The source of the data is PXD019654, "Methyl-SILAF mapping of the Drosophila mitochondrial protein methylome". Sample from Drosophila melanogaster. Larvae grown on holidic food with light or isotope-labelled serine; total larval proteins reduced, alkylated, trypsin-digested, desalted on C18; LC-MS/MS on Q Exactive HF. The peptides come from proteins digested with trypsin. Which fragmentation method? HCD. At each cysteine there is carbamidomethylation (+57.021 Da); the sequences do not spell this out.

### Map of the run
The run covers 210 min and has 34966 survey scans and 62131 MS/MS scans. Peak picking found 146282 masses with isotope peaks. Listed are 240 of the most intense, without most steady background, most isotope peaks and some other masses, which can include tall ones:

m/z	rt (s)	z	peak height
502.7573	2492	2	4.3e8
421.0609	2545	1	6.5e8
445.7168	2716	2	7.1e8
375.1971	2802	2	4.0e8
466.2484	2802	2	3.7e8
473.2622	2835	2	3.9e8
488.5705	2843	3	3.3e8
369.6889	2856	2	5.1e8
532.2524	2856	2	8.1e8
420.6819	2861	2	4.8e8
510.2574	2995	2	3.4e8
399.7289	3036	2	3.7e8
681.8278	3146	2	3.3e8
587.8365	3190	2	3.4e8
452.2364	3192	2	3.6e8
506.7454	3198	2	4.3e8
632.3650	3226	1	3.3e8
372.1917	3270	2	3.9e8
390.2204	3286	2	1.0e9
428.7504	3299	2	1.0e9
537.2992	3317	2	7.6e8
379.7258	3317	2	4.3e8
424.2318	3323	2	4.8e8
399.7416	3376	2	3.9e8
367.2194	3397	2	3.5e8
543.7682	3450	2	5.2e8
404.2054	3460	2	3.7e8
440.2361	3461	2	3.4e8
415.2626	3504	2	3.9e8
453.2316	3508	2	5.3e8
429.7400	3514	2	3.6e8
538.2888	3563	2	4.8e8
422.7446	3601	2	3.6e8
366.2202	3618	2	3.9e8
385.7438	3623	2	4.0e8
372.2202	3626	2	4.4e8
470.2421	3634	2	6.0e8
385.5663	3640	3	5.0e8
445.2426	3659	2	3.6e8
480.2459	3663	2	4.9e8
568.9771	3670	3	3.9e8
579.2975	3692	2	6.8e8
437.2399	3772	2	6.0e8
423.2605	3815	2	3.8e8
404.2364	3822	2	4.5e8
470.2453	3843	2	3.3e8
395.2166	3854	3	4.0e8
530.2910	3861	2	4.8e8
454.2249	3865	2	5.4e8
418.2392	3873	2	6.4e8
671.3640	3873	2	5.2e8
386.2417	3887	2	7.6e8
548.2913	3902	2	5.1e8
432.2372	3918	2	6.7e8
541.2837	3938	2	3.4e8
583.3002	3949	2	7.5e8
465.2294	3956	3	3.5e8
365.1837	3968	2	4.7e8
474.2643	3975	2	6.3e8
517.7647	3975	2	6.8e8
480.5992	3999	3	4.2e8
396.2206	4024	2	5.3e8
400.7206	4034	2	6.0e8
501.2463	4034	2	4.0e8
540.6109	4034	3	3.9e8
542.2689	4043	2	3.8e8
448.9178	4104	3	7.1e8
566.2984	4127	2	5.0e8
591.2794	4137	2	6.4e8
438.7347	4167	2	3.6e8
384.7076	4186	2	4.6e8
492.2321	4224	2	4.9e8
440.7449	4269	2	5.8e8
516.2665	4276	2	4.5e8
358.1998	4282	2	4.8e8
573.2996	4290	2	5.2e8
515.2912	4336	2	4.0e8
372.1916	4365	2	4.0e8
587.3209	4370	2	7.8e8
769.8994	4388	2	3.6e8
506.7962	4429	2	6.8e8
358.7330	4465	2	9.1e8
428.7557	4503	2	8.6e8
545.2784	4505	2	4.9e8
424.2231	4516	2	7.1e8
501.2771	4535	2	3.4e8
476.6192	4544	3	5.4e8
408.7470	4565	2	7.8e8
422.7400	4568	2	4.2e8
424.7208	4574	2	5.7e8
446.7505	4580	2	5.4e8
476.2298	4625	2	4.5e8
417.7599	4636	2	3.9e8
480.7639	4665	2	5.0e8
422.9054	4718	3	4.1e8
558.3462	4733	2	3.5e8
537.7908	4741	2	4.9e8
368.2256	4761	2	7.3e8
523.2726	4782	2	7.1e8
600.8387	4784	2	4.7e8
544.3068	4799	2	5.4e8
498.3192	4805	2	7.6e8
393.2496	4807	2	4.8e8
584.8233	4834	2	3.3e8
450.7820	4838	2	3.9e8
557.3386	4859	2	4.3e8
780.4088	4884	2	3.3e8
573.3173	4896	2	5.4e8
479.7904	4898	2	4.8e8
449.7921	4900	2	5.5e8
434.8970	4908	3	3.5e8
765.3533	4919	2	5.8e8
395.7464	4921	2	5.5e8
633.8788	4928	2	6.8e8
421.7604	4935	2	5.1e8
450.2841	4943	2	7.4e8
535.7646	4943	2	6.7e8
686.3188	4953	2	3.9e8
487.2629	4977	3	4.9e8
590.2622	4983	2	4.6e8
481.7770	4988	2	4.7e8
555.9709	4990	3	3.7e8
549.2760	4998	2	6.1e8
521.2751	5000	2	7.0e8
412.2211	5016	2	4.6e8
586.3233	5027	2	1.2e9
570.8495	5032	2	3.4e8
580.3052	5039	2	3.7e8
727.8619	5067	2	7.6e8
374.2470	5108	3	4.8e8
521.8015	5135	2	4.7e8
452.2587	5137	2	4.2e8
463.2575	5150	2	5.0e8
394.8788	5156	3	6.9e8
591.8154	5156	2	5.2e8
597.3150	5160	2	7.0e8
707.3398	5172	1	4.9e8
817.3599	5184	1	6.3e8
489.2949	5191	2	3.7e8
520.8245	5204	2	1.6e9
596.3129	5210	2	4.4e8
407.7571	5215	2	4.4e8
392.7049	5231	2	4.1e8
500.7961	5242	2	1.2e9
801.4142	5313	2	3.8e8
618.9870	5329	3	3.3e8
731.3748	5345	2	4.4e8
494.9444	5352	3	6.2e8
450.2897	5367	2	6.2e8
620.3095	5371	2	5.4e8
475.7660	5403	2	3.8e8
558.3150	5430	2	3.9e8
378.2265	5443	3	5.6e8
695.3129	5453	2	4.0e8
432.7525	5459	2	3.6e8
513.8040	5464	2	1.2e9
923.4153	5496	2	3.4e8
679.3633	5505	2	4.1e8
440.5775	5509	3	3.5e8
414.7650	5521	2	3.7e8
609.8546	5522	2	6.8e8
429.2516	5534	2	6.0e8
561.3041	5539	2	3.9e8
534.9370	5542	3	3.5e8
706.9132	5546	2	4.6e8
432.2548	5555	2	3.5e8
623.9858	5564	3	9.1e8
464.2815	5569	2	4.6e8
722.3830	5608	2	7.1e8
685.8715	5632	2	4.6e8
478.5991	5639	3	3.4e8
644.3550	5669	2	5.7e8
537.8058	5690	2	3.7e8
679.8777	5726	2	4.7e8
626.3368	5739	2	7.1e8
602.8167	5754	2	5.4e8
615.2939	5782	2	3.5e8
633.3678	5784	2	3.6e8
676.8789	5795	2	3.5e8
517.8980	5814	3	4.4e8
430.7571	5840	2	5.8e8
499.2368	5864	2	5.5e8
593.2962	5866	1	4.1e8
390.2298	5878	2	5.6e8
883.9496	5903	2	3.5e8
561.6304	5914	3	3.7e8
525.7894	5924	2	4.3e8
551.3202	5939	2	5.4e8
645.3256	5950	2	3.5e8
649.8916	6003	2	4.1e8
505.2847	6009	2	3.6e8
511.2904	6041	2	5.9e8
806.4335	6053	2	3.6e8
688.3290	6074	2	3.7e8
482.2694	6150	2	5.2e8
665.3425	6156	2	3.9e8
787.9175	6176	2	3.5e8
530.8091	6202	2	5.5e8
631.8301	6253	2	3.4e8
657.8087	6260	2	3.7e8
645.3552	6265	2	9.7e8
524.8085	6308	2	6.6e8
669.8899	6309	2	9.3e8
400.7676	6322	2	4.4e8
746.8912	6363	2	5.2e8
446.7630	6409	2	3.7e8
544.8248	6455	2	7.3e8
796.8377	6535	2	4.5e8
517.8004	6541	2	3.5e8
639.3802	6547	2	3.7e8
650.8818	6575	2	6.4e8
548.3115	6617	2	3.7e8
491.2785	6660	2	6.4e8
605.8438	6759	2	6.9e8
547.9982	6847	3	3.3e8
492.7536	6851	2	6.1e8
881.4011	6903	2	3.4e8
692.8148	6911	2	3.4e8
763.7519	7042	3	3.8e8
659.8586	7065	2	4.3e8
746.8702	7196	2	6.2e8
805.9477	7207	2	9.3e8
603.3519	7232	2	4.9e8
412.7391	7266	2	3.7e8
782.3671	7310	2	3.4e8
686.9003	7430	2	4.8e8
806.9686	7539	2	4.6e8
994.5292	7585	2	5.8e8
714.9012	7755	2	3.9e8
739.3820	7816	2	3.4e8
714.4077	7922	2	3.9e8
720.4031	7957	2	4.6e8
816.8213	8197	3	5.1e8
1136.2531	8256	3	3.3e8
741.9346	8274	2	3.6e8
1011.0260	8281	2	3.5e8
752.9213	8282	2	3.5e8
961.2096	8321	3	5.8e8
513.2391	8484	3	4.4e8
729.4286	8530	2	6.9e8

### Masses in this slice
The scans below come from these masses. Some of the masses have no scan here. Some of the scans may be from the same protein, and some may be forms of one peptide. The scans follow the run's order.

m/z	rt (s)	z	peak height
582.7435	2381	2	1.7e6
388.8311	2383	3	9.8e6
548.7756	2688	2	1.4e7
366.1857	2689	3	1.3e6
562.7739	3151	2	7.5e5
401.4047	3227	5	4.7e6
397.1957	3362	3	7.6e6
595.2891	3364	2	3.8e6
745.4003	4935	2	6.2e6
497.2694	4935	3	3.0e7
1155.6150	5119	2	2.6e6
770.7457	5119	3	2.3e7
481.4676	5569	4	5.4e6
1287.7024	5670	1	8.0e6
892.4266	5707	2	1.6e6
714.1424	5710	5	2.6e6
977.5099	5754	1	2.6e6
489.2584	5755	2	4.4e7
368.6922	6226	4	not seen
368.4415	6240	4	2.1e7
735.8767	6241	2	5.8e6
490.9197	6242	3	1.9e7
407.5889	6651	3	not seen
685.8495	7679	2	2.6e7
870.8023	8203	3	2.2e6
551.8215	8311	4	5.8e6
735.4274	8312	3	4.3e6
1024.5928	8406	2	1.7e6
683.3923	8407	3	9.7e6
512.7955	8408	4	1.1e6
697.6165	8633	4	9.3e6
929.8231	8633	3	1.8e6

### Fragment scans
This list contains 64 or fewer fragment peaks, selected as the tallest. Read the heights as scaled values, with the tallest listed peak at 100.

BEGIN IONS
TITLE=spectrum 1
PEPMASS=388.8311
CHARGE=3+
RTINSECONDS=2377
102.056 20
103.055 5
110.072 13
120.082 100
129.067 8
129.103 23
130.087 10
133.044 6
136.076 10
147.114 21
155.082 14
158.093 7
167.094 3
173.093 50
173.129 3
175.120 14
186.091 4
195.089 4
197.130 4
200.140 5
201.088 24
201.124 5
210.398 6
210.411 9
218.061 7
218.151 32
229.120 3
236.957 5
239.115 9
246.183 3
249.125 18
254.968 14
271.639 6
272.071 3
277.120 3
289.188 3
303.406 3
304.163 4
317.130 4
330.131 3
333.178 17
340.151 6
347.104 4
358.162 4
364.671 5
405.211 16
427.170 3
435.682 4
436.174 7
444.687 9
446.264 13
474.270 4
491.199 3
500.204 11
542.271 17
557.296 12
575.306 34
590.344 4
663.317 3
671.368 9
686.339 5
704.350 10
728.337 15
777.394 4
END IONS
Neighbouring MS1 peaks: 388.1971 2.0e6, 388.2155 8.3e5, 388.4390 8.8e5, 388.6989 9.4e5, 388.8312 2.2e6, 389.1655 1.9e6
Peptide: FECGEHTER (99%)
From: Elongation factor Ts, mitochondrial (mEFTs, Q9VJC7)
Peak labels: 120.082 [immonium F] | 102.056 [immonium E] | 249.125 [a2] | 542.271 [y4] | 405.211 [y3] | 728.337 [y6] | 175.120 [y1] | 110.072 [immonium H] | 500.204 [y8-H2O++] | 444.687 [y7++] | 158.093 [y1-NH3] | 436.174 [y7-NH3++] | 271.639 [y4++] | 133.044 [immonium C(cam)] | 364.671 [y6++] | 304.163 [y2] | 435.682 [y7-H2O++] | 347.104 [int. ECG] | 277.120 [b2]

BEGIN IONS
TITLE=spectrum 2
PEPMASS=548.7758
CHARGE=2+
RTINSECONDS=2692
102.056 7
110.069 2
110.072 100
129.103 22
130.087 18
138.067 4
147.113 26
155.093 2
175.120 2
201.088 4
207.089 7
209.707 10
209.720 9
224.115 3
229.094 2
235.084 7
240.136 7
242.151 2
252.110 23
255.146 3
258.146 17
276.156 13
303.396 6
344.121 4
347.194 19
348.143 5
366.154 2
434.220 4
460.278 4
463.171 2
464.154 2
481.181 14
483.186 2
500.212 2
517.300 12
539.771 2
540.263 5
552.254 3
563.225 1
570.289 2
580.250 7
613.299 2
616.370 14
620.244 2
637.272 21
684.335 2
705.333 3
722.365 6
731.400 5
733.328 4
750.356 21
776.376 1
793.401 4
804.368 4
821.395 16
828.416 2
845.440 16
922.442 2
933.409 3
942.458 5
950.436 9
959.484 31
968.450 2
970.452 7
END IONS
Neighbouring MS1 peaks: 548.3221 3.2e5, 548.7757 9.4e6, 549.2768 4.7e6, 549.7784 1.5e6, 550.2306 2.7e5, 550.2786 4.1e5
Peptide: HNNDVGLAEK (99%)
From: Elongation factor Ts, mitochondrial (mEFTs, Q9VJC7)
Peak labels: 110.072 [immonium H] | 959.484 [y9] | 147.113 [y1] | 252.110 [b2] | 129.103 [y1-H2O] | 637.272 [b6] | 750.356 [b7] | 347.194 [y3] | 130.087 [y1-NH3] | 258.146 [y2-H2O] | 821.395 [b8] | 845.440 [y8] | 616.370 [y6] | 481.181 [b4] | 276.156 [y2] | 517.300 [y5] | 950.436 [b9] | 580.250 [b5] | 102.056 [immonium E] | 235.084 [b2-NH3] | 722.365 [a7] | 942.458 [y9-NH3] | 540.263 [prec-NH3++] | 731.400 [y7] | 348.143 [b3-H2O] | 344.121 [int. NND] | 804.368 [b8-NH3] | 733.328 [b7-NH3] | 201.088 [int. AE] | 460.278 [y4] | 793.401 [a8] | 552.254 [a5] | 224.115 [a2] | 933.409 [b9-NH3] | 539.771 [prec-H2O++] | 464.154 [b4-NH3] | 620.244 [b6-NH3] | 229.094 [int. NN] | 922.442 [a9] | 366.154 [b3] | 242.151 [int. GLA] | 828.416 [y8-NH3] | 463.171 [b4-H2O] | 563.225 [b5-NH3]

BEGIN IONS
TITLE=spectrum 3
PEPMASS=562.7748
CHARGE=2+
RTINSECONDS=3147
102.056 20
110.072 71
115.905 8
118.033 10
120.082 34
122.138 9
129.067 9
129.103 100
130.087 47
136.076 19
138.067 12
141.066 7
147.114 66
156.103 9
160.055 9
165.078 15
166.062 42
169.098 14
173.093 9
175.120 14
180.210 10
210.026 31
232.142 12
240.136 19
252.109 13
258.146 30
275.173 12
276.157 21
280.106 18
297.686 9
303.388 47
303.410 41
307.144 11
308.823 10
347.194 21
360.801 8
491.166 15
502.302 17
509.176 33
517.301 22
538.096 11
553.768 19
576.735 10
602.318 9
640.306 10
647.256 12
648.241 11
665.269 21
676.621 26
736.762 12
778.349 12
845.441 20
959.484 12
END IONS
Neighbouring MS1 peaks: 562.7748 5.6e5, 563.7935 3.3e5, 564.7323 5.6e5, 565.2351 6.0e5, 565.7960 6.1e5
Compared with scan 2, this peptide measures about 28.00 Da heavier. Shared peaks include scan 2's y1, y2, y3, y5, y8 and y9. Shifted by that mass: that scan's b2 to 280.106, b4 to 509.176, b6 to 665.269, b7 to 778.349.
Peptide: (fo)-HNNDVGLAEK (90%)
From: Elongation factor Ts, mitochondrial (mEFTs, Q9VJC7)
Peak labels: 129.103 [y1-H2O] | 110.072 [immonium H] | 147.114 [y1] | 130.087 [y1-NH3] | 166.062 [b1] | 509.176 [b4] | 258.146 [y2-H2O] | 517.301 [y5] | 665.269 [b6] | 276.157 [y2] | 347.194 [y3] | 102.056 [immonium E] | 845.441 [y8] | 553.768 [prec-H2O++] | 280.106 [b2] | 491.166 [b4-H2O] | 252.109 [a2] | 647.256 [b6-H2O] | 138.067 [a1] | 778.349 [b7] | 959.484 [y9] | 648.241 [b6-NH3]

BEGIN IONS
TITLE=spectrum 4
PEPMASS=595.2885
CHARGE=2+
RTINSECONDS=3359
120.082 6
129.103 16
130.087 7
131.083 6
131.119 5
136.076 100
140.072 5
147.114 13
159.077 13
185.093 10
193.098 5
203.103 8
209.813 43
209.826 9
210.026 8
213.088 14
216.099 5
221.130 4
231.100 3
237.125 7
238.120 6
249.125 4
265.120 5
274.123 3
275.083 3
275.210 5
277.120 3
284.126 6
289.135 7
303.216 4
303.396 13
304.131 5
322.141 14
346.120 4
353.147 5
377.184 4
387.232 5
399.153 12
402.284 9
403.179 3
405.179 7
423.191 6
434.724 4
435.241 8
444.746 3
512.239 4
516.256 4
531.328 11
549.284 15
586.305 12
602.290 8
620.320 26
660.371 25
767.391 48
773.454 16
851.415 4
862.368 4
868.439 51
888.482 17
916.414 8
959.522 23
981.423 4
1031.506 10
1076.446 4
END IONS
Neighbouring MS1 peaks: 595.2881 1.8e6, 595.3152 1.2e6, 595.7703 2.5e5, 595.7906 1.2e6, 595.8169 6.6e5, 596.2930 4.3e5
Peptide: TGYTFANCKK (99%)
From: Elongation factor Ts, mitochondrial (mEFTs, Q9VJC7)
Peak labels: 136.076 [immonium Y] | 868.439 [y7] | 767.391 [y6] | 620.320 [y5] | 129.103 [y1-H2O] | 549.284 [y4] | 322.141 [b3] | 147.114 [y1] | 159.077 [b2] | 1031.506 [y8] | 435.241 [y3] | 237.125 [int. YT-CO] | 130.087 [y1-NH3] | 289.135 [int. CK] | 405.179 [b4-H2O] | 423.191 [b4] | 131.083 [a2] | 120.082 [immonium F] | 275.210 [y2] | 265.120 [int. YT] | 304.131 [b3-H2O] | 516.256 [y8++] | 434.724 [y7++] | 851.415 [y7-NH3] | 249.125 [int. TF] | 346.120 [int. ANC] | 221.130 [int. TF-CO] | 275.083 [int. NC] | 403.179 [int. NCK]
Apparently also in the isolation window: ETADLEEVRK/2 at m/z 595.31, with 231.100 [b2] | 303.216 [y2] | 402.284 [y3] | 531.328 [y4] | 660.371 [y5] | 773.454 [y6] | 888.482 [y7] | 959.522 [y8]

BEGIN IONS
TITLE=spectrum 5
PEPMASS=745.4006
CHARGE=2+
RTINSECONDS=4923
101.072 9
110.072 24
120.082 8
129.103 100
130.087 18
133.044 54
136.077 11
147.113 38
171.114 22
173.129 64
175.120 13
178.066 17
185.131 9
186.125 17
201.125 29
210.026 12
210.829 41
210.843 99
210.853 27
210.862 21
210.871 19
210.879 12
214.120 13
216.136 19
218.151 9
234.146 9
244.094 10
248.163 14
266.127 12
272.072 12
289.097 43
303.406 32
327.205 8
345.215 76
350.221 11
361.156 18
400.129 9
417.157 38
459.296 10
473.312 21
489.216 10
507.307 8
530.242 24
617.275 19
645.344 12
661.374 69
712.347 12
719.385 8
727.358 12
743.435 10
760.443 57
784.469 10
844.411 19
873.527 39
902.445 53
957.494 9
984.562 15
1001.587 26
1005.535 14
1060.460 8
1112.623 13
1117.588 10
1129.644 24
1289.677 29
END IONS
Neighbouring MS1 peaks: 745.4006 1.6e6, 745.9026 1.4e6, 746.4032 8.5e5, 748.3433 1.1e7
Peptide: SICQQIVGMKPTK (99%)
From: Elongation factor Ts, mitochondrial (mEFTs, Q9VJC7)
Peak labels: 129.103 [y1-H2O] | 345.215 [y3] | 661.374 [y6] | 173.129 [a2] | 760.443 [y7] | 133.044 [immonium C(cam)] | 873.527 [y8] | 147.113 [y1] | 417.157 [int. CQQ] | 1289.677 [y11] | 201.125 [b2] | 1001.587 [y9] | 1129.644 [y10] | 530.242 [int. ICQQ] | 473.312 [y4] | 617.275 [b5] | 361.156 [b3] | 130.087 [y1-NH3] | 984.562 [y9-NH3] | 248.163 [y2] | 1112.623 [y10-NH3] | 645.344 [y11++] | 712.347 [b6-H2O] | 489.216 [b4] | 101.072 [immonium Q] | 327.205 [y3-H2O]

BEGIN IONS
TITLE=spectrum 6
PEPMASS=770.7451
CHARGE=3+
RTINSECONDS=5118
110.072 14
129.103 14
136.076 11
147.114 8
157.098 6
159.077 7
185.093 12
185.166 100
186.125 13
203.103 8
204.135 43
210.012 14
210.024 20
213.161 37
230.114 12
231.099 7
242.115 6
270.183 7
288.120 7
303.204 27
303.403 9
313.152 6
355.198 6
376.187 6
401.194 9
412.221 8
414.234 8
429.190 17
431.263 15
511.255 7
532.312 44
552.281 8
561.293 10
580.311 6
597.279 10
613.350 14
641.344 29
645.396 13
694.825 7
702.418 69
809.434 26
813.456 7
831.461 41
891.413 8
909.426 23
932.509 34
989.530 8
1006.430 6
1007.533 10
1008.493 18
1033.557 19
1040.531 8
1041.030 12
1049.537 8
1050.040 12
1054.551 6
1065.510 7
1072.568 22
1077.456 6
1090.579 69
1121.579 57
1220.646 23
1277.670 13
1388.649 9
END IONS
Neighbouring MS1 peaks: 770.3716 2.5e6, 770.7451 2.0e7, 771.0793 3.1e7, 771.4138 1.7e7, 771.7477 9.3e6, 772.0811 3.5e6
Peptide: LVGYAHPAPTNVGTTEGITQVGK (99%)
From: Elongation factor Ts, mitochondrial (mEFTs, Q9VJC7)
Peak labels: 185.166 [a2] | 1090.579 [y11] | 702.418 [y7] | 1121.579 [b11] | 532.312 [y5] | 204.135 [y2] | 831.461 [y8] | 213.161 [b2] | 932.509 [y9] | 641.344 [b6] | 303.204 [y3] | 809.434 [b8] | 1220.646 [b12] | 1072.568 [y11-H2O] | 1033.557 [y10] | 429.190 [int. GYAH] | 431.263 [y4] | 129.103 [y1-H2O] | 110.072 [immonium H] | 613.350 [a6] | 1277.670 [b13] | 645.396 [y6] | 186.125 [y2-H2O] | 185.093 [int. TT-H2O] | 1050.040 [y21++ 13C] | 1041.030 [y21-NH3++] | 230.114 [int. TQ] | 136.076 [immonium Y] | 561.293 [b11++] | 1007.533 [b10] | 147.114 [y1] | 1049.537 [y21++] | 989.530 [b10-H2O] | 412.221 [int. PTNV] | 414.234 [y4-NH3] | 1040.531 [y21-H2O++] | 203.103 [int. TT] | 270.183 [b3] | 813.456 [y8-H2O] | 159.077 [int. GT] | 231.099 [int. TE] | 288.120 [int. TEG] | 313.152 [int. PTN] | 580.311 [int. PAPTNV] | 157.098 [int. VG]

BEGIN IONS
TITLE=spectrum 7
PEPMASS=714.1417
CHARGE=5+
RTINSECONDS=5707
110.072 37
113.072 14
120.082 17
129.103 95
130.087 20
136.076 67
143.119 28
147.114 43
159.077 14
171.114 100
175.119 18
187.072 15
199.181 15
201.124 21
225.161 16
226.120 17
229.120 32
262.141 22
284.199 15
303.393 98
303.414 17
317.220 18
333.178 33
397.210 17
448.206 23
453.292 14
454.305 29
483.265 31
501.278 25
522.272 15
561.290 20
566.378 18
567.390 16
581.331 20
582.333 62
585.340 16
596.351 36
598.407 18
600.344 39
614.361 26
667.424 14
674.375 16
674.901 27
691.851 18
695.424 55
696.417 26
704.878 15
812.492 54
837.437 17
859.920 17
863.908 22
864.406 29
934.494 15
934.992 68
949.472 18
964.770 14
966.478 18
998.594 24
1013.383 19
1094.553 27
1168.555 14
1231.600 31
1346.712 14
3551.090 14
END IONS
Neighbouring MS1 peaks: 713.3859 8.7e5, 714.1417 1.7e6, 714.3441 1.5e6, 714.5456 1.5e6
Peptide: IGEYDKDKPAENKDDETCLIHQEYLLDADK via the M+1 peak (70%); or IGEYDKDKPAEN(deam)KDDETCLIHQEYLLDADK (20%)
From: Elongation factor Ts, mitochondrial (mEFTs, Q9VJC7)
Peak labels for the first candidate: 171.114 [b2] | 129.103 [y1-H2O] | 136.076 [immonium Y] | 147.114 [y1] | 110.072 [immonium H] | 333.178 [y3] | 1231.600 [y10] | 143.119 [a2] | 448.206 [y4] | 262.141 [y2] | 561.290 [y5] | 130.087 [y1-NH3] | 949.472 [b8] | 966.478 [y8] | 837.437 [y7] | 674.375 [y6] | 964.770 [b24+++]

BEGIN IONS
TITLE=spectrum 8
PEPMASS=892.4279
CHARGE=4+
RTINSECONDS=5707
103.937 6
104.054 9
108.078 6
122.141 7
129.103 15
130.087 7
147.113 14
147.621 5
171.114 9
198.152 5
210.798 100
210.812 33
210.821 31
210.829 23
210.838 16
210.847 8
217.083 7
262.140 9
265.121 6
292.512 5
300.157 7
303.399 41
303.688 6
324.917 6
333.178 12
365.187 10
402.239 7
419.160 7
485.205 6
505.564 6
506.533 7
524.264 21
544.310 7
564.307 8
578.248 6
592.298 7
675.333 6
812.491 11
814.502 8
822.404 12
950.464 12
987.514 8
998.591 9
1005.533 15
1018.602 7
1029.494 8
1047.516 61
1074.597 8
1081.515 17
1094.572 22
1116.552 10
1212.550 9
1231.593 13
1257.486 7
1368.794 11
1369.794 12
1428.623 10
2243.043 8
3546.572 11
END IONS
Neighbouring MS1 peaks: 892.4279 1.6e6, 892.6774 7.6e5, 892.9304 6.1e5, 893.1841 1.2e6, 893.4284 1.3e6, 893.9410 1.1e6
Peptide: IGEYDKDKPAENKDDETCLIHQEYLLDADK via the M+1 peak (60%); or other (40%)
From: Elongation factor Ts, mitochondrial (mEFTs, Q9VJC7), if the peptide is right
Peak labels: 129.103 [y1-H2O] | 147.113 [y1] | 1231.593 [y10] | 333.178 [y3] | 262.140 [y2] | 171.114 [b2] | 1029.494 [b9-NH3] | 300.157 [b3] | 130.087 [y1-NH3] | 578.248 [b5]

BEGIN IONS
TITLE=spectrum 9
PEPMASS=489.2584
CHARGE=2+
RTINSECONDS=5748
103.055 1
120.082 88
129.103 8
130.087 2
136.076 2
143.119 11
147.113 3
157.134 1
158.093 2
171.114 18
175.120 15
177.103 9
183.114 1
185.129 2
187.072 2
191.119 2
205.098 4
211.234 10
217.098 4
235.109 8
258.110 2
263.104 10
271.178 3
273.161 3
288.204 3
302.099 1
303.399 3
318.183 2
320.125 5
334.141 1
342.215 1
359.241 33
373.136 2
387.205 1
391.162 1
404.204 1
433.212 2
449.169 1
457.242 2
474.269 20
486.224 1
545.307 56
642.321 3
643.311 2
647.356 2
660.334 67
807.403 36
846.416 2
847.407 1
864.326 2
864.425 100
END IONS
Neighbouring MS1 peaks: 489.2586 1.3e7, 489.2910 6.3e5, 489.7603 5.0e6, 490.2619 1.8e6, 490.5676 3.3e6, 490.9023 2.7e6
Peptide: LGFDADALR (99%)
From: Elongation factor Ts, mitochondrial (mEFTs, Q9VJC7)
Peak labels: 864.425 [y8] | 120.082 [immonium F] | 660.334 [y6] | 545.307 [y5] | 807.403 [y7] | 359.241 [y3] | 474.269 [y4] | 171.114 [b2] | 175.120 [y1] | 143.119 [a2] | 263.104 [int. FD] | 177.103 [int. GF-CO] | 235.109 [int. FD-CO] | 320.125 [int. GFD] | 205.098 [int. GF] | 288.204 [y2] | 271.178 [y2-NH3] | 642.321 [y6-H2O] | 373.136 [int. DADA] | 643.311 [y6-NH3] | 158.093 [y1-NH3] | 318.183 [b3] | 258.110 [int. ADA] | 433.212 [b4] | 185.129 [int. AL] | 187.072 [int. DA] | 846.416 [y8-H2O] | 457.242 [y4-NH3] | 342.215 [y3-NH3] | 157.134 [int. AL-CO] | 302.099 [int. DAD] | 334.141 [int. FDA] | 404.204 [y7++] | 449.169 [int. FDAD] | 391.162 [int. GFDA]

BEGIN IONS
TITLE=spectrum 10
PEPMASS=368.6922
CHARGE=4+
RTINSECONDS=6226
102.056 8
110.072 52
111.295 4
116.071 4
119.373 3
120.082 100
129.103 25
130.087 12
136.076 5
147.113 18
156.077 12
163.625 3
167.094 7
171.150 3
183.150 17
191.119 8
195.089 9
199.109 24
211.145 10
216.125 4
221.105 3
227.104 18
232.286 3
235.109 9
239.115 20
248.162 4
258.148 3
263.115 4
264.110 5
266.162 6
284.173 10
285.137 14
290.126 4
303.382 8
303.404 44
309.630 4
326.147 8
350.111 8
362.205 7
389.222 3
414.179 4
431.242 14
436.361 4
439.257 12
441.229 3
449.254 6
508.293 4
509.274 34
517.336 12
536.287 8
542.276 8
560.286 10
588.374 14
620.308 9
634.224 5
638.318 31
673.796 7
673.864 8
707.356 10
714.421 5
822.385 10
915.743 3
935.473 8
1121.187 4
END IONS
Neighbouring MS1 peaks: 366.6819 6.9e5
Peptide: STHPLLDFEFHK via the M+1 peak (99%)
From: Elongation factor Ts, mitochondrial (mEFTs, Q9VJC7)
Peak labels: 120.082 [immonium F] | 110.072 [immonium H] | 129.103 [y1-H2O] | 147.113 [y1] | 431.242 [y3] | 439.257 [int. PLLD] | 130.087 [y1-NH3] | 560.286 [y4] | 707.356 [y5] | 284.173 [y2] | 822.385 [y6] | 326.147 [b3] | 935.473 [y7] | 542.276 [y4-H2O] | 102.056 [immonium E] | 536.287 [b5] | 266.162 [y2-H2O] | 449.254 [int. THPL] | 216.125 [y3++] | 414.179 [int. EFH] | 508.293 [a5]

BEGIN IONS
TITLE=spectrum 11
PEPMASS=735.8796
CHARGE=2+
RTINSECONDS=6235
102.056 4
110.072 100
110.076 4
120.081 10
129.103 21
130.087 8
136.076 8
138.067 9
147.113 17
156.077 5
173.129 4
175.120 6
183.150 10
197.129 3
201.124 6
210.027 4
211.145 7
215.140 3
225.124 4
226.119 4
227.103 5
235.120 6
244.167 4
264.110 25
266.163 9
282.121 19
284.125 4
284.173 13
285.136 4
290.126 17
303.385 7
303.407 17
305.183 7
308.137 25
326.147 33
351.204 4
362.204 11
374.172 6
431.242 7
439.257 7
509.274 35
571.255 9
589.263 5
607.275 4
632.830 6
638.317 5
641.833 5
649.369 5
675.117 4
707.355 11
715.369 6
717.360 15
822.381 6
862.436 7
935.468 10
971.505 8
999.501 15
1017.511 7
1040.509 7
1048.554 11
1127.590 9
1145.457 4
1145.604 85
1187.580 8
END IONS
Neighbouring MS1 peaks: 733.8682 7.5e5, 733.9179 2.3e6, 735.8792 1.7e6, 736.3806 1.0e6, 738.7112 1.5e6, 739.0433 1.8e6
Peptide: STHPLLDFEFHK (99%)
From: Elongation factor Ts, mitochondrial (mEFTs, Q9VJC7)
Peak labels: 110.072 [immonium H] | 1145.604 [y9] | 326.147 [b3] | 308.137 [b3-H2O] | 129.103 [y1-H2O] | 147.113 [y1] | 284.173 [y2] | 707.355 [y5] | 1048.554 [y8] | 120.081 [immonium F] | 935.468 [y7] | 183.150 [int. PL-CO] | 266.163 [y2-H2O] | 1127.590 [y9-H2O] | 1187.580 [b10] | 130.087 [y1-NH3] | 1040.509 [b9] | 211.145 [int. PL] | 439.257 [int. PLLD] | 431.242 [y3] | 235.120 [int. HP] | 822.381 [y6] | 715.369 [int. PLLDFE] | 632.830 [y10-H2O++] | 649.369 [b6] | 641.833 [y10++] | 285.136 [int. FH] | 102.056 [immonium E]

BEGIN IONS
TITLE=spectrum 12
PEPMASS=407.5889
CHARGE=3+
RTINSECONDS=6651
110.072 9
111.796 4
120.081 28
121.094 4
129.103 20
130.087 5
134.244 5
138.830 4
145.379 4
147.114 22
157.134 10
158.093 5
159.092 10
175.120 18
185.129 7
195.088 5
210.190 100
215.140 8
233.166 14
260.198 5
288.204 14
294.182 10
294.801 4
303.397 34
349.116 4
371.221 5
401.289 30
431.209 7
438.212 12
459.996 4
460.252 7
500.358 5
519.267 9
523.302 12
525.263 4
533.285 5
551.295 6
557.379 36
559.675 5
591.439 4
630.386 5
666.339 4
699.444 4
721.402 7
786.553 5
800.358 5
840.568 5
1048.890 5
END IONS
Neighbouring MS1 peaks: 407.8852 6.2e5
Peptide: ATAHGLIGVLIR (99%)
From: Elongation factor Ts, mitochondrial (mEFTs, Q9VJC7)
Peak labels: 557.379 [y5] | 401.289 [y3] | 175.120 [y1] | 288.204 [y2] | 438.212 [b5] | 523.302 [a6] | 110.072 [immonium H] | 721.402 [b8] | 551.295 [b6] | 500.358 [y4] | 840.568 [y8] | 533.285 [b6-H2O] | 158.093 [y1-NH3]

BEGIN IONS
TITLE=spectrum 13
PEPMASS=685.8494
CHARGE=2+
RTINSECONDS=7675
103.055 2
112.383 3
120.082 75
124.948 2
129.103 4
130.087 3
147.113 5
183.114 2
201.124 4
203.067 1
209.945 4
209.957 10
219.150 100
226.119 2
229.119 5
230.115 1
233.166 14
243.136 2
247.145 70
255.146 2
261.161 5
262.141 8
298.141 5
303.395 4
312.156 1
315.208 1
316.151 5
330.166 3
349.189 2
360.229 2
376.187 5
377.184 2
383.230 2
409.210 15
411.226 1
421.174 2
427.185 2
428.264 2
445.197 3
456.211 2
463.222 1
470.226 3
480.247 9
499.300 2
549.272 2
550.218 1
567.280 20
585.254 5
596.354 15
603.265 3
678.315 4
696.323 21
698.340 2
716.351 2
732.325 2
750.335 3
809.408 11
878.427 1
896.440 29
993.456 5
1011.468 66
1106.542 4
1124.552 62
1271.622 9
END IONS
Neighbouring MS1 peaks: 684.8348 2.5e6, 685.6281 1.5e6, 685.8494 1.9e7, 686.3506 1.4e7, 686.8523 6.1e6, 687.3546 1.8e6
Peptide: VFIDSLESAFDK (99%)
From: Carnitine palmitoyltransferase 2 (CPT2, Q9VZW7)
Peak labels: 219.150 [a2] | 120.082 [immonium F] | 247.145 [b2] | 1011.468 [y9] | 1124.552 [y10] | 896.440 [y8] | 696.323 [y6] | 567.280 [y5] | 409.210 [y3] | 233.166 [int. FI-CO] | 809.408 [y7] | 1271.622 [y11] | 480.247 [y4] | 262.141 [y2] | 229.119 [int. ID] | 147.113 [y1] | 298.141 [int. IDS-H2O] | 316.151 [int. IDS] | 376.187 [int. FID] | 261.161 [int. FI] | 993.456 [y9-H2O] | 1106.542 [y10-H2O] | 201.124 [int. SL] | 129.103 [y1-H2O] | 678.315 [y6-H2O] | 445.197 [int. DSLE] | 130.087 [y1-NH3] | 330.166 [int. SLE] | 421.174 [int. SAFD] | 360.229 [b3] | 183.114 [int. SL-H2O] | 243.136 [int. LE] | 549.272 [y5-H2O] | 463.222 [y4-NH3] | 878.427 [y8-H2O] | 203.067 [int. DS] | 312.156 [int. SLE-H2O]

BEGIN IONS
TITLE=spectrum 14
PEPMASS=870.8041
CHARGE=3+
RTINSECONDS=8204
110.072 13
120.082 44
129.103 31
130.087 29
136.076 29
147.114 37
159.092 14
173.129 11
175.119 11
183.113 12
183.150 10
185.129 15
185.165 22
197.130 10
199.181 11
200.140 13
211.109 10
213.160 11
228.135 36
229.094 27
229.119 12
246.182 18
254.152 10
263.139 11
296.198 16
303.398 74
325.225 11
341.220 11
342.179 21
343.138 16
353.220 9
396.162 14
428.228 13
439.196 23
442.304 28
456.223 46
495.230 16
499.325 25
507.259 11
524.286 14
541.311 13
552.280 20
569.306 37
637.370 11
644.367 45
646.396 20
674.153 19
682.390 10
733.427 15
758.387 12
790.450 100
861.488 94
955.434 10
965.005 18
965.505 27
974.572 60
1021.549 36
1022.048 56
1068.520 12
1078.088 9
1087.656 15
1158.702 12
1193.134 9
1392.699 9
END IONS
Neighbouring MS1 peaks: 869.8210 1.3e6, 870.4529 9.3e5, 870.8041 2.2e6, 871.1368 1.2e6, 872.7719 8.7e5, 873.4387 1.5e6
Peptide: INNNIISTSTLGSDALLAGSFGPVVK + a sodium ion in place of a proton (+21.982 Da) (site open) (90%)
From: Carnitine palmitoyltransferase 2 (CPT2, Q9VZW7)
Peak labels: 790.450 [y8] | 861.488 [y9] | 974.572 [y10] | 1022.048 [y21++ 13C] | 456.223 [b4] | 120.082 [immonium F] | 569.306 [b5] | 147.114 [y1] | 228.135 [b2] | 1021.549 [y21++] | 129.103 [y1-H2O] | 130.087 [y1-NH3] | 442.304 [y4] | 965.505 [y20++ 13C] | 229.094 [int. NN] | 499.325 [y5] | 439.196 [b4-NH3] | 342.179 [b3] | 552.280 [b5-NH3] | 646.396 [y6] | 965.005 [y20++] | 246.182 [y2] | 296.198 [int. PVV] | 343.138 [int. NNN] | 1087.656 [y11] | 185.129 [int. AL] | 733.427 [y7] | 428.228 [a4] | 541.311 [a5] | 200.140 [a2] | 1158.702 [y12] | 173.129 [y3++] | 341.220 [int. NII] | 211.109 [b2-NH3] | 254.152 [int. GPV] | 197.130 [int. PV] | 682.390 [b6] | 1078.088 [y22++] | 353.220 [int. GPVV]

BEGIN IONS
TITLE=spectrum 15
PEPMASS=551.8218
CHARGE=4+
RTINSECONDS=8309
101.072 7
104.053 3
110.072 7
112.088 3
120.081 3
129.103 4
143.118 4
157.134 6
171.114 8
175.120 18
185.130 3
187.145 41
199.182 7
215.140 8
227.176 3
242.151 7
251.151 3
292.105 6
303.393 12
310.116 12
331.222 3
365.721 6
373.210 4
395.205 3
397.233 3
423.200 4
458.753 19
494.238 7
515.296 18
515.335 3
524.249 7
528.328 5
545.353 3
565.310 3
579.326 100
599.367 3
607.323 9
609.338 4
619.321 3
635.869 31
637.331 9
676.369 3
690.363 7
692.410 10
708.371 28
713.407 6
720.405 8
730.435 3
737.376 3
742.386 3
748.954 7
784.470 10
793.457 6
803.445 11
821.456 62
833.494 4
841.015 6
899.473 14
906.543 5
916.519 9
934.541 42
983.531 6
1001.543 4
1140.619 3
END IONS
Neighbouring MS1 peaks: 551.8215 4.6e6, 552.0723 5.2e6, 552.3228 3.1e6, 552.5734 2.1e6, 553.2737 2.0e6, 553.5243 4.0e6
Peptide: TLGDHLALLIGAIGENATIRR (99%)
From: Elongation factor Ts, mitochondrial (mEFTs, Q9VJC7)
Peak labels: 579.326 [y11++] | 821.456 [b8] | 934.541 [b9] | 187.145 [a2] | 635.869 [y12++] | 708.371 [b7] | 458.753 [y8++] | 515.296 [y9++] | 175.120 [y1] | 899.473 [y8-NH3] | 310.116 [int. GDH] | 803.445 [b8-H2O] | 784.470 [y15++] | 692.410 [y13++] | 637.331 [b6] | 171.114 [int. LG] | 215.140 [b2] | 690.363 [b7-H2O] | 110.072 [immonium H] | 748.954 [y14++] | 242.151 [int. IGA] | 524.249 [b5] | 199.182 [int. LL-CO] | 793.457 [a8] | 713.407 [y6-NH3] | 365.721 [y6++] | 157.134 [int. LA-CO] | 841.015 [y16++] | 906.543 [a9] | 528.328 [y4-NH3] | 609.338 [a6] | 143.118 [int. LG-CO] | 423.200 [int. LGDH] | 331.222 [y2] | 185.130 [int. LA] | 619.321 [b6-H2O] | 545.353 [y4] | 227.176 [int. LL] | 599.367 [y5-NH3] | 112.088 [immonium R-NH3] | 730.435 [y6] | 251.151 [int. HL] | 1140.619 [y11-NH3]

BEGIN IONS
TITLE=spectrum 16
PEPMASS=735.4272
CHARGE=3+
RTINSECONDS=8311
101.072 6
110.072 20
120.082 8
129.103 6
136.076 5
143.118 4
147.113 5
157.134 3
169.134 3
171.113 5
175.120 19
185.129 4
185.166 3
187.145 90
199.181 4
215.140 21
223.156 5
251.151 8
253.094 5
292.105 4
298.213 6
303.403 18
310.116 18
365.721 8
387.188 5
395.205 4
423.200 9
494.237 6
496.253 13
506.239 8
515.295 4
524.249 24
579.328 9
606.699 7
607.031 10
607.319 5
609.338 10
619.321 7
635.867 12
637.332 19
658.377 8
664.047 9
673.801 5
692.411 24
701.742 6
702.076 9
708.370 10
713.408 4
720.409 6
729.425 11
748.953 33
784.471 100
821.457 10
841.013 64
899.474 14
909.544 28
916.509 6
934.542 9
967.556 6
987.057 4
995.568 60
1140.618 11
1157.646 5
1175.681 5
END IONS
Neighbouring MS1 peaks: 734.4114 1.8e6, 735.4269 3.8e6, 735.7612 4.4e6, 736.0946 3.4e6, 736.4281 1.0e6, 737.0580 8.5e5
Same neutral mass as scan 15, in a different charge state and at about the same time. Recurring here: that scan's y6++, y9++, y11++, y12++, y13++, y14++, y15++ and y16++.
Peptide: TLGDHLALLIGAIGENATIRR (99%)
From: Elongation factor Ts, mitochondrial (mEFTs, Q9VJC7)
Peak labels: 784.471 [y15++] | 187.145 [a2] | 841.013 [y16++] | 995.568 [y19++] | 748.953 [y14++] | 909.544 [y17++] | 524.249 [b5] | 692.411 [y13++] | 215.140 [b2] | 110.072 [immonium H] | 175.120 [y1] | 637.332 [b6] | 310.116 [int. GDH] | 899.474 [y8-NH3] | 496.253 [a5] | 635.867 [y12++] | 729.425 [prec-H2O+++] | 1140.618 [y11-NH3] | 708.370 [b7] | 609.338 [a6] | 821.457 [b8] | 702.076 [y20+++ 13C] | 579.328 [y11++] | 423.200 [int. LGDH] | 664.047 [y19+++] | 934.542 [b9] | 365.721 [y6++] | 506.239 [b5-H2O] | 251.151 [int. HL] | 619.321 [b6-H2O] | 298.213 [int. LAL] | 916.509 [y8] | 701.742 [y20+++] | 1157.646 [y11] | 223.156 [int. HL-CO] | 387.188 [b4] | 253.094 [int. DH] | 171.113 [int. LG] | 1175.681 [b12] | 987.057 [y19-NH3++] | 143.118 [int. LG-CO] | 713.408 [y6-NH3] | 185.129 [int. LA] | 515.295 [y9++] | 157.134 [int. LA-CO]

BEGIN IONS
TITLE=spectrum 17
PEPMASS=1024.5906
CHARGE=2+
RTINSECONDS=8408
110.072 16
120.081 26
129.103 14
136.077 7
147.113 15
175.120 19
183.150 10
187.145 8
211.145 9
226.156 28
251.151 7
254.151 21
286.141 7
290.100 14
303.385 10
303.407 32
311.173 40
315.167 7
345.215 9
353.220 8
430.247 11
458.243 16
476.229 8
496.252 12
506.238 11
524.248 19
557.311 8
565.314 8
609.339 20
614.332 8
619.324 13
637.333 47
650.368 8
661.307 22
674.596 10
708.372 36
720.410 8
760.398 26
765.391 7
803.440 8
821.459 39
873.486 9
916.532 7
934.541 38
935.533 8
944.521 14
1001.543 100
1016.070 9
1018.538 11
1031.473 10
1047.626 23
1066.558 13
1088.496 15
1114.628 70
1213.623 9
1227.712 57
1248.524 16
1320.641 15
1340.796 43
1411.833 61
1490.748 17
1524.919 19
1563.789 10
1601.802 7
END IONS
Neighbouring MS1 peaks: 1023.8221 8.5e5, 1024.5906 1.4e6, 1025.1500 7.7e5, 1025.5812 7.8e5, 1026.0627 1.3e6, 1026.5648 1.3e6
Compared with scan 15, this peptide measures about 156.09 Da lighter. The peaks in common include that scan's b5, b6, b7, b8, b9 and y1.
Peptide: TLGDHLALLIGAIGENATIR (90%)
From: Elongation factor Ts, mitochondrial (mEFTs, Q9VJC7)
Peak labels: 1001.543 [y10] | 1114.628 [y11] | 1411.833 [y14] | 1227.712 [y12] | 637.333 [b6] | 1340.796 [y13] | 821.459 [b8] | 934.541 [b9] | 708.372 [b7] | 760.398 [y7] | 1047.626 [b10] | 254.151 [b3-H2O] | 609.339 [a6] | 524.248 [b5] | 1524.919 [y15] | 175.120 [y1] | 110.072 [immonium H] | 944.521 [y9] | 619.324 [b6-H2O] | 496.252 [a5] | 506.238 [b5-H2O] | 873.486 [y8] | 1016.070 [prec-NH3++] | 557.311 [y5-NH3] | 187.145 [a2] | 803.440 [b8-H2O] | 916.532 [b9-H2O] | 286.141 [int. LGD] | 251.151 [int. HL]

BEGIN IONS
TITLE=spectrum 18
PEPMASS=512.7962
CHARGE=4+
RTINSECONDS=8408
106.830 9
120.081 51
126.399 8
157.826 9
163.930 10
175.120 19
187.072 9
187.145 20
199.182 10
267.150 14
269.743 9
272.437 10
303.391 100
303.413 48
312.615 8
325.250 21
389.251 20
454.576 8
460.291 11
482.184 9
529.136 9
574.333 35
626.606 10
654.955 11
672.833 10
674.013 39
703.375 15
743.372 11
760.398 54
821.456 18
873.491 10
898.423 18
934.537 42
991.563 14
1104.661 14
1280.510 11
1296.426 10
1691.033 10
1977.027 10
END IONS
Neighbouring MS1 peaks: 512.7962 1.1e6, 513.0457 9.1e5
The same neutral mass as scan 17, at another charge and at about the same time. The peaks in common include that scan's b8, b9, y1, y7 and y8.
Peptide: TLGDHLALLIGAIGENATIR (99%)
From: Elongation factor Ts, mitochondrial (mEFTs, Q9VJC7)
Peak labels: 760.398 [y7] | 934.537 [b9] | 574.333 [y5] | 187.145 [a2] | 389.251 [y3] | 175.120 [y1] | 821.456 [b8] | 703.375 [y6] | 1104.661 [b11] | 460.291 [y4] | 743.372 [y7-NH3] | 873.491 [y8]

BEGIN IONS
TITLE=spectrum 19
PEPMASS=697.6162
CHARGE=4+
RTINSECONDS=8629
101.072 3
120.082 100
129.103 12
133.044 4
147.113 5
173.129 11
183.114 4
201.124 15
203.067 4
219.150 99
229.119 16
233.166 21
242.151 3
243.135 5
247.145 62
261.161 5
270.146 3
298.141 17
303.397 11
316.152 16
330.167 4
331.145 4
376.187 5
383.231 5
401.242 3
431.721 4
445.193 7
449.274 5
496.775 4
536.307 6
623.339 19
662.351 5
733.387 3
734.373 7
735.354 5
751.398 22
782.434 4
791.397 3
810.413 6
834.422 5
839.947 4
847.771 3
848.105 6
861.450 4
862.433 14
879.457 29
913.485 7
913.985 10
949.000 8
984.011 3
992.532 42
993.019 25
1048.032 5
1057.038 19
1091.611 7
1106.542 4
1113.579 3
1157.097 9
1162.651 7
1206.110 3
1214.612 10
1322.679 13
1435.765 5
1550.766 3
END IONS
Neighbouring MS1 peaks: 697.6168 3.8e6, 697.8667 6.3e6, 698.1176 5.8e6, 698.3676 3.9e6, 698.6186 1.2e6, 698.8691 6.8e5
Peptide: VFIDSLESAFDKICAVIQQSSSSKK (99%)
From: Carnitine palmitoyltransferase 2 (CPT2, Q9VZW7)
Peak labels: 120.082 [immonium F] | 219.150 [a2] | 247.145 [b2] | 879.457 [y8] | 751.398 [y7] | 233.166 [int. FI-CO] | 1057.038 [y19++] | 623.339 [y6] | 298.141 [int. IDS-H2O] | 229.119 [int. ID] | 316.152 [int. IDS] | 201.124 [int. SL] | 862.433 [y8-NH3] | 1322.679 [y12] | 129.103 [y1-H2O] | 173.129 [int. SL-CO] | 913.985 [y16++ 13C] | 1214.612 [y22++] | 1157.097 [y21++] | 949.000 [y17++] | 1091.611 [y10] | 734.373 [y7-NH3] | 1162.651 [y11] | 445.193 [int. DSLE] | 913.485 [y16++] | 536.307 [y5] | 848.105 [y23+++ 13C] | 261.161 [int. FI] | 147.113 [y1] | 1435.765 [y13] | 449.274 [y4] | 376.187 [int. FID] | 243.135 [int. LE] | 1048.032 [y19-H2O++] | 331.145 [int. CAV] | 496.775 [y9++] | 861.450 [y8-H2O] | 203.067 [int. DS] | 782.434 [y14++] | 839.947 [y15++] | 431.721 [y8-NH3++] | 330.167 [int. SLE] | 133.044 [immonium C(cam)] | 183.114 [int. SL-H2O] | 733.387 [b13++] | 847.771 [y23+++] | 1113.579 [y20++] | 242.151 [int. IQ] | 984.011 [y18-NH3++] | 101.072 [immonium Q]

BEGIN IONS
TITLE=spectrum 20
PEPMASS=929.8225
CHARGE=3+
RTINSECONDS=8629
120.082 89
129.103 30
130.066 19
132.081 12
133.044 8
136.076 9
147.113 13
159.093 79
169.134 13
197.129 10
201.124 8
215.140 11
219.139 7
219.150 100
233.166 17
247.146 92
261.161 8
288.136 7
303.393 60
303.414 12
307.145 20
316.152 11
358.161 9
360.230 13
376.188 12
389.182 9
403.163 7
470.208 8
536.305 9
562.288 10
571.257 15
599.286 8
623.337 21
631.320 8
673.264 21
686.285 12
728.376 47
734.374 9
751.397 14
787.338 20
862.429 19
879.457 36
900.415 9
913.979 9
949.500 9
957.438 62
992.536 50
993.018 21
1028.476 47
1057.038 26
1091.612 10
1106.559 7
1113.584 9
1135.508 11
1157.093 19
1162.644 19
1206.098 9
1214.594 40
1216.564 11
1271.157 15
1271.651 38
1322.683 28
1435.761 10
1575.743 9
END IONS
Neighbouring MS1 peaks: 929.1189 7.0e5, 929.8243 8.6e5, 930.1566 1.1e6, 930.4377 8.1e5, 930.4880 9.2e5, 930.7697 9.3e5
The same neutral mass as scan 19, at another charge and at about the same time. The peaks in common include that scan's y10, y11, y12, y13, y19++, y20++, y21++ and y22++.
Peptide: VFIDSLESAFDKICAVIQQSSSSKK (90%)
From: Carnitine palmitoyltransferase 2 (CPT2, Q9VZW7)
Peak labels: 219.150 [a2] | 247.146 [b2] | 120.082 [immonium F] | 992.536 [y9] | 1214.594 [y22++] | 1271.651 [y23++ 13C] | 879.457 [y8] | 129.103 [y1-H2O] | 1322.683 [y12] | 1057.038 [y19++] | 623.337 [y6] | 862.429 [y8-NH3] | 1162.644 [y11] | 1157.093 [y21++] | 233.166 [int. FI-CO] | 1271.157 [y23++] | 751.397 [y7] | 147.113 [y1] | 360.230 [b3] | 376.188 [int. FID] | 316.152 [int. IDS] | 1435.761 [y13] | 562.288 [b5] | 1091.612 [y10] | 734.374 [y7-NH3] | 536.305 [y5] | 1113.584 [y20++] | 1206.098 [y22-NH3++] | 201.124 [int. SL] | 261.161 [int. FI] | 133.044 [immonium C(cam)]

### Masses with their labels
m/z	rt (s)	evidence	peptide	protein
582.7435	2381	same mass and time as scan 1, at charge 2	FECGEHTER	mEFTs
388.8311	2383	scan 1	FECGEHTER	mEFTs
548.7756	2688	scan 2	HNNDVGLAEK	mEFTs
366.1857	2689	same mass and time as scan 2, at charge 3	HNNDVGLAEK	mEFTs
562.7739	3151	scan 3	(fo)-HNNDVGLAEK	mEFTs
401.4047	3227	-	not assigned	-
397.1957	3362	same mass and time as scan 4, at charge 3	TGYTFANCKK	mEFTs
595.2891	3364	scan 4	TGYTFANCKK	mEFTs
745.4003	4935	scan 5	SICQQIVGMKPTK	mEFTs
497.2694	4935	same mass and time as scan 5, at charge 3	SICQQIVGMKPTK	mEFTs
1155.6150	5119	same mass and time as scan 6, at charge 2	LVGYAHPAPTNVGTTEGITQVGK	mEFTs
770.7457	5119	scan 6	LVGYAHPAPTNVGTTEGITQVGK	mEFTs
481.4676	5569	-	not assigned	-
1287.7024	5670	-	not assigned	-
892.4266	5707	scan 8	IGEYDKDKPAENKDDETCLIHQEYLLDADK via the M+1 peak (uncertain)	mEFTs, if the peptide is right
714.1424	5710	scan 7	IGEYDKDKPAENKDDETCLIHQEYLLDADK via the M+1 peak (uncertain)	mEFTs
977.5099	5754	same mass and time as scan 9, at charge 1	LGFDADALR	mEFTs
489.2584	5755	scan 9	LGFDADALR	mEFTs
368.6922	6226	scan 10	STHPLLDFEFHK via the M+1 peak	mEFTs
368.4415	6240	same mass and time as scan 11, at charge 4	STHPLLDFEFHK	mEFTs
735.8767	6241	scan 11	STHPLLDFEFHK	mEFTs
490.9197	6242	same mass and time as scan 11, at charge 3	STHPLLDFEFHK	mEFTs
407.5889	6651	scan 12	ATAHGLIGVLIR	mEFTs
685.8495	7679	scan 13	VFIDSLESAFDK	CPT2
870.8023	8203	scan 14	INNNIISTSTLGSDALLAGSFGPVVK and a sodium ion in place of a proton (+21.982 Da), position not fixed by the fragments	CPT2
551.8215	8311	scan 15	TLGDHLALLIGAIGENATIRR	mEFTs
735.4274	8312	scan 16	TLGDHLALLIGAIGENATIRR	mEFTs
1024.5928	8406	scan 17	TLGDHLALLIGAIGENATIR	mEFTs
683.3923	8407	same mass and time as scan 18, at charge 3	TLGDHLALLIGAIGENATIR	mEFTs
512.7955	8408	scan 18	TLGDHLALLIGAIGENATIR	mEFTs
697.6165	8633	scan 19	VFIDSLESAFDKICAVIQQSSSSKK	CPT2
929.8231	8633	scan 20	VFIDSLESAFDKICAVIQQSSSSKK	CPT2

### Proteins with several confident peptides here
- Scans 1, 2, 3, 4, 5, 6, 7, 9, 10, 11, 12, 15, 16, 17 and 18: 11 peptides of Elongation factor Ts, mitochondrial (mEFTs, Q9VJC7). These scans cover residues 39-48, 53-62, 83-94, 143-151, 160-180, 192-214, 223-277 and 296-304 of its 318 residues. Scan 8 may belong here too.
- Scans 13, 14, 19 and 20: 3 peptides of Carnitine palmitoyltransferase 2 (CPT2, Q9VZW7). These scans cover residues 589-614 and 643-667 of its 667 residues.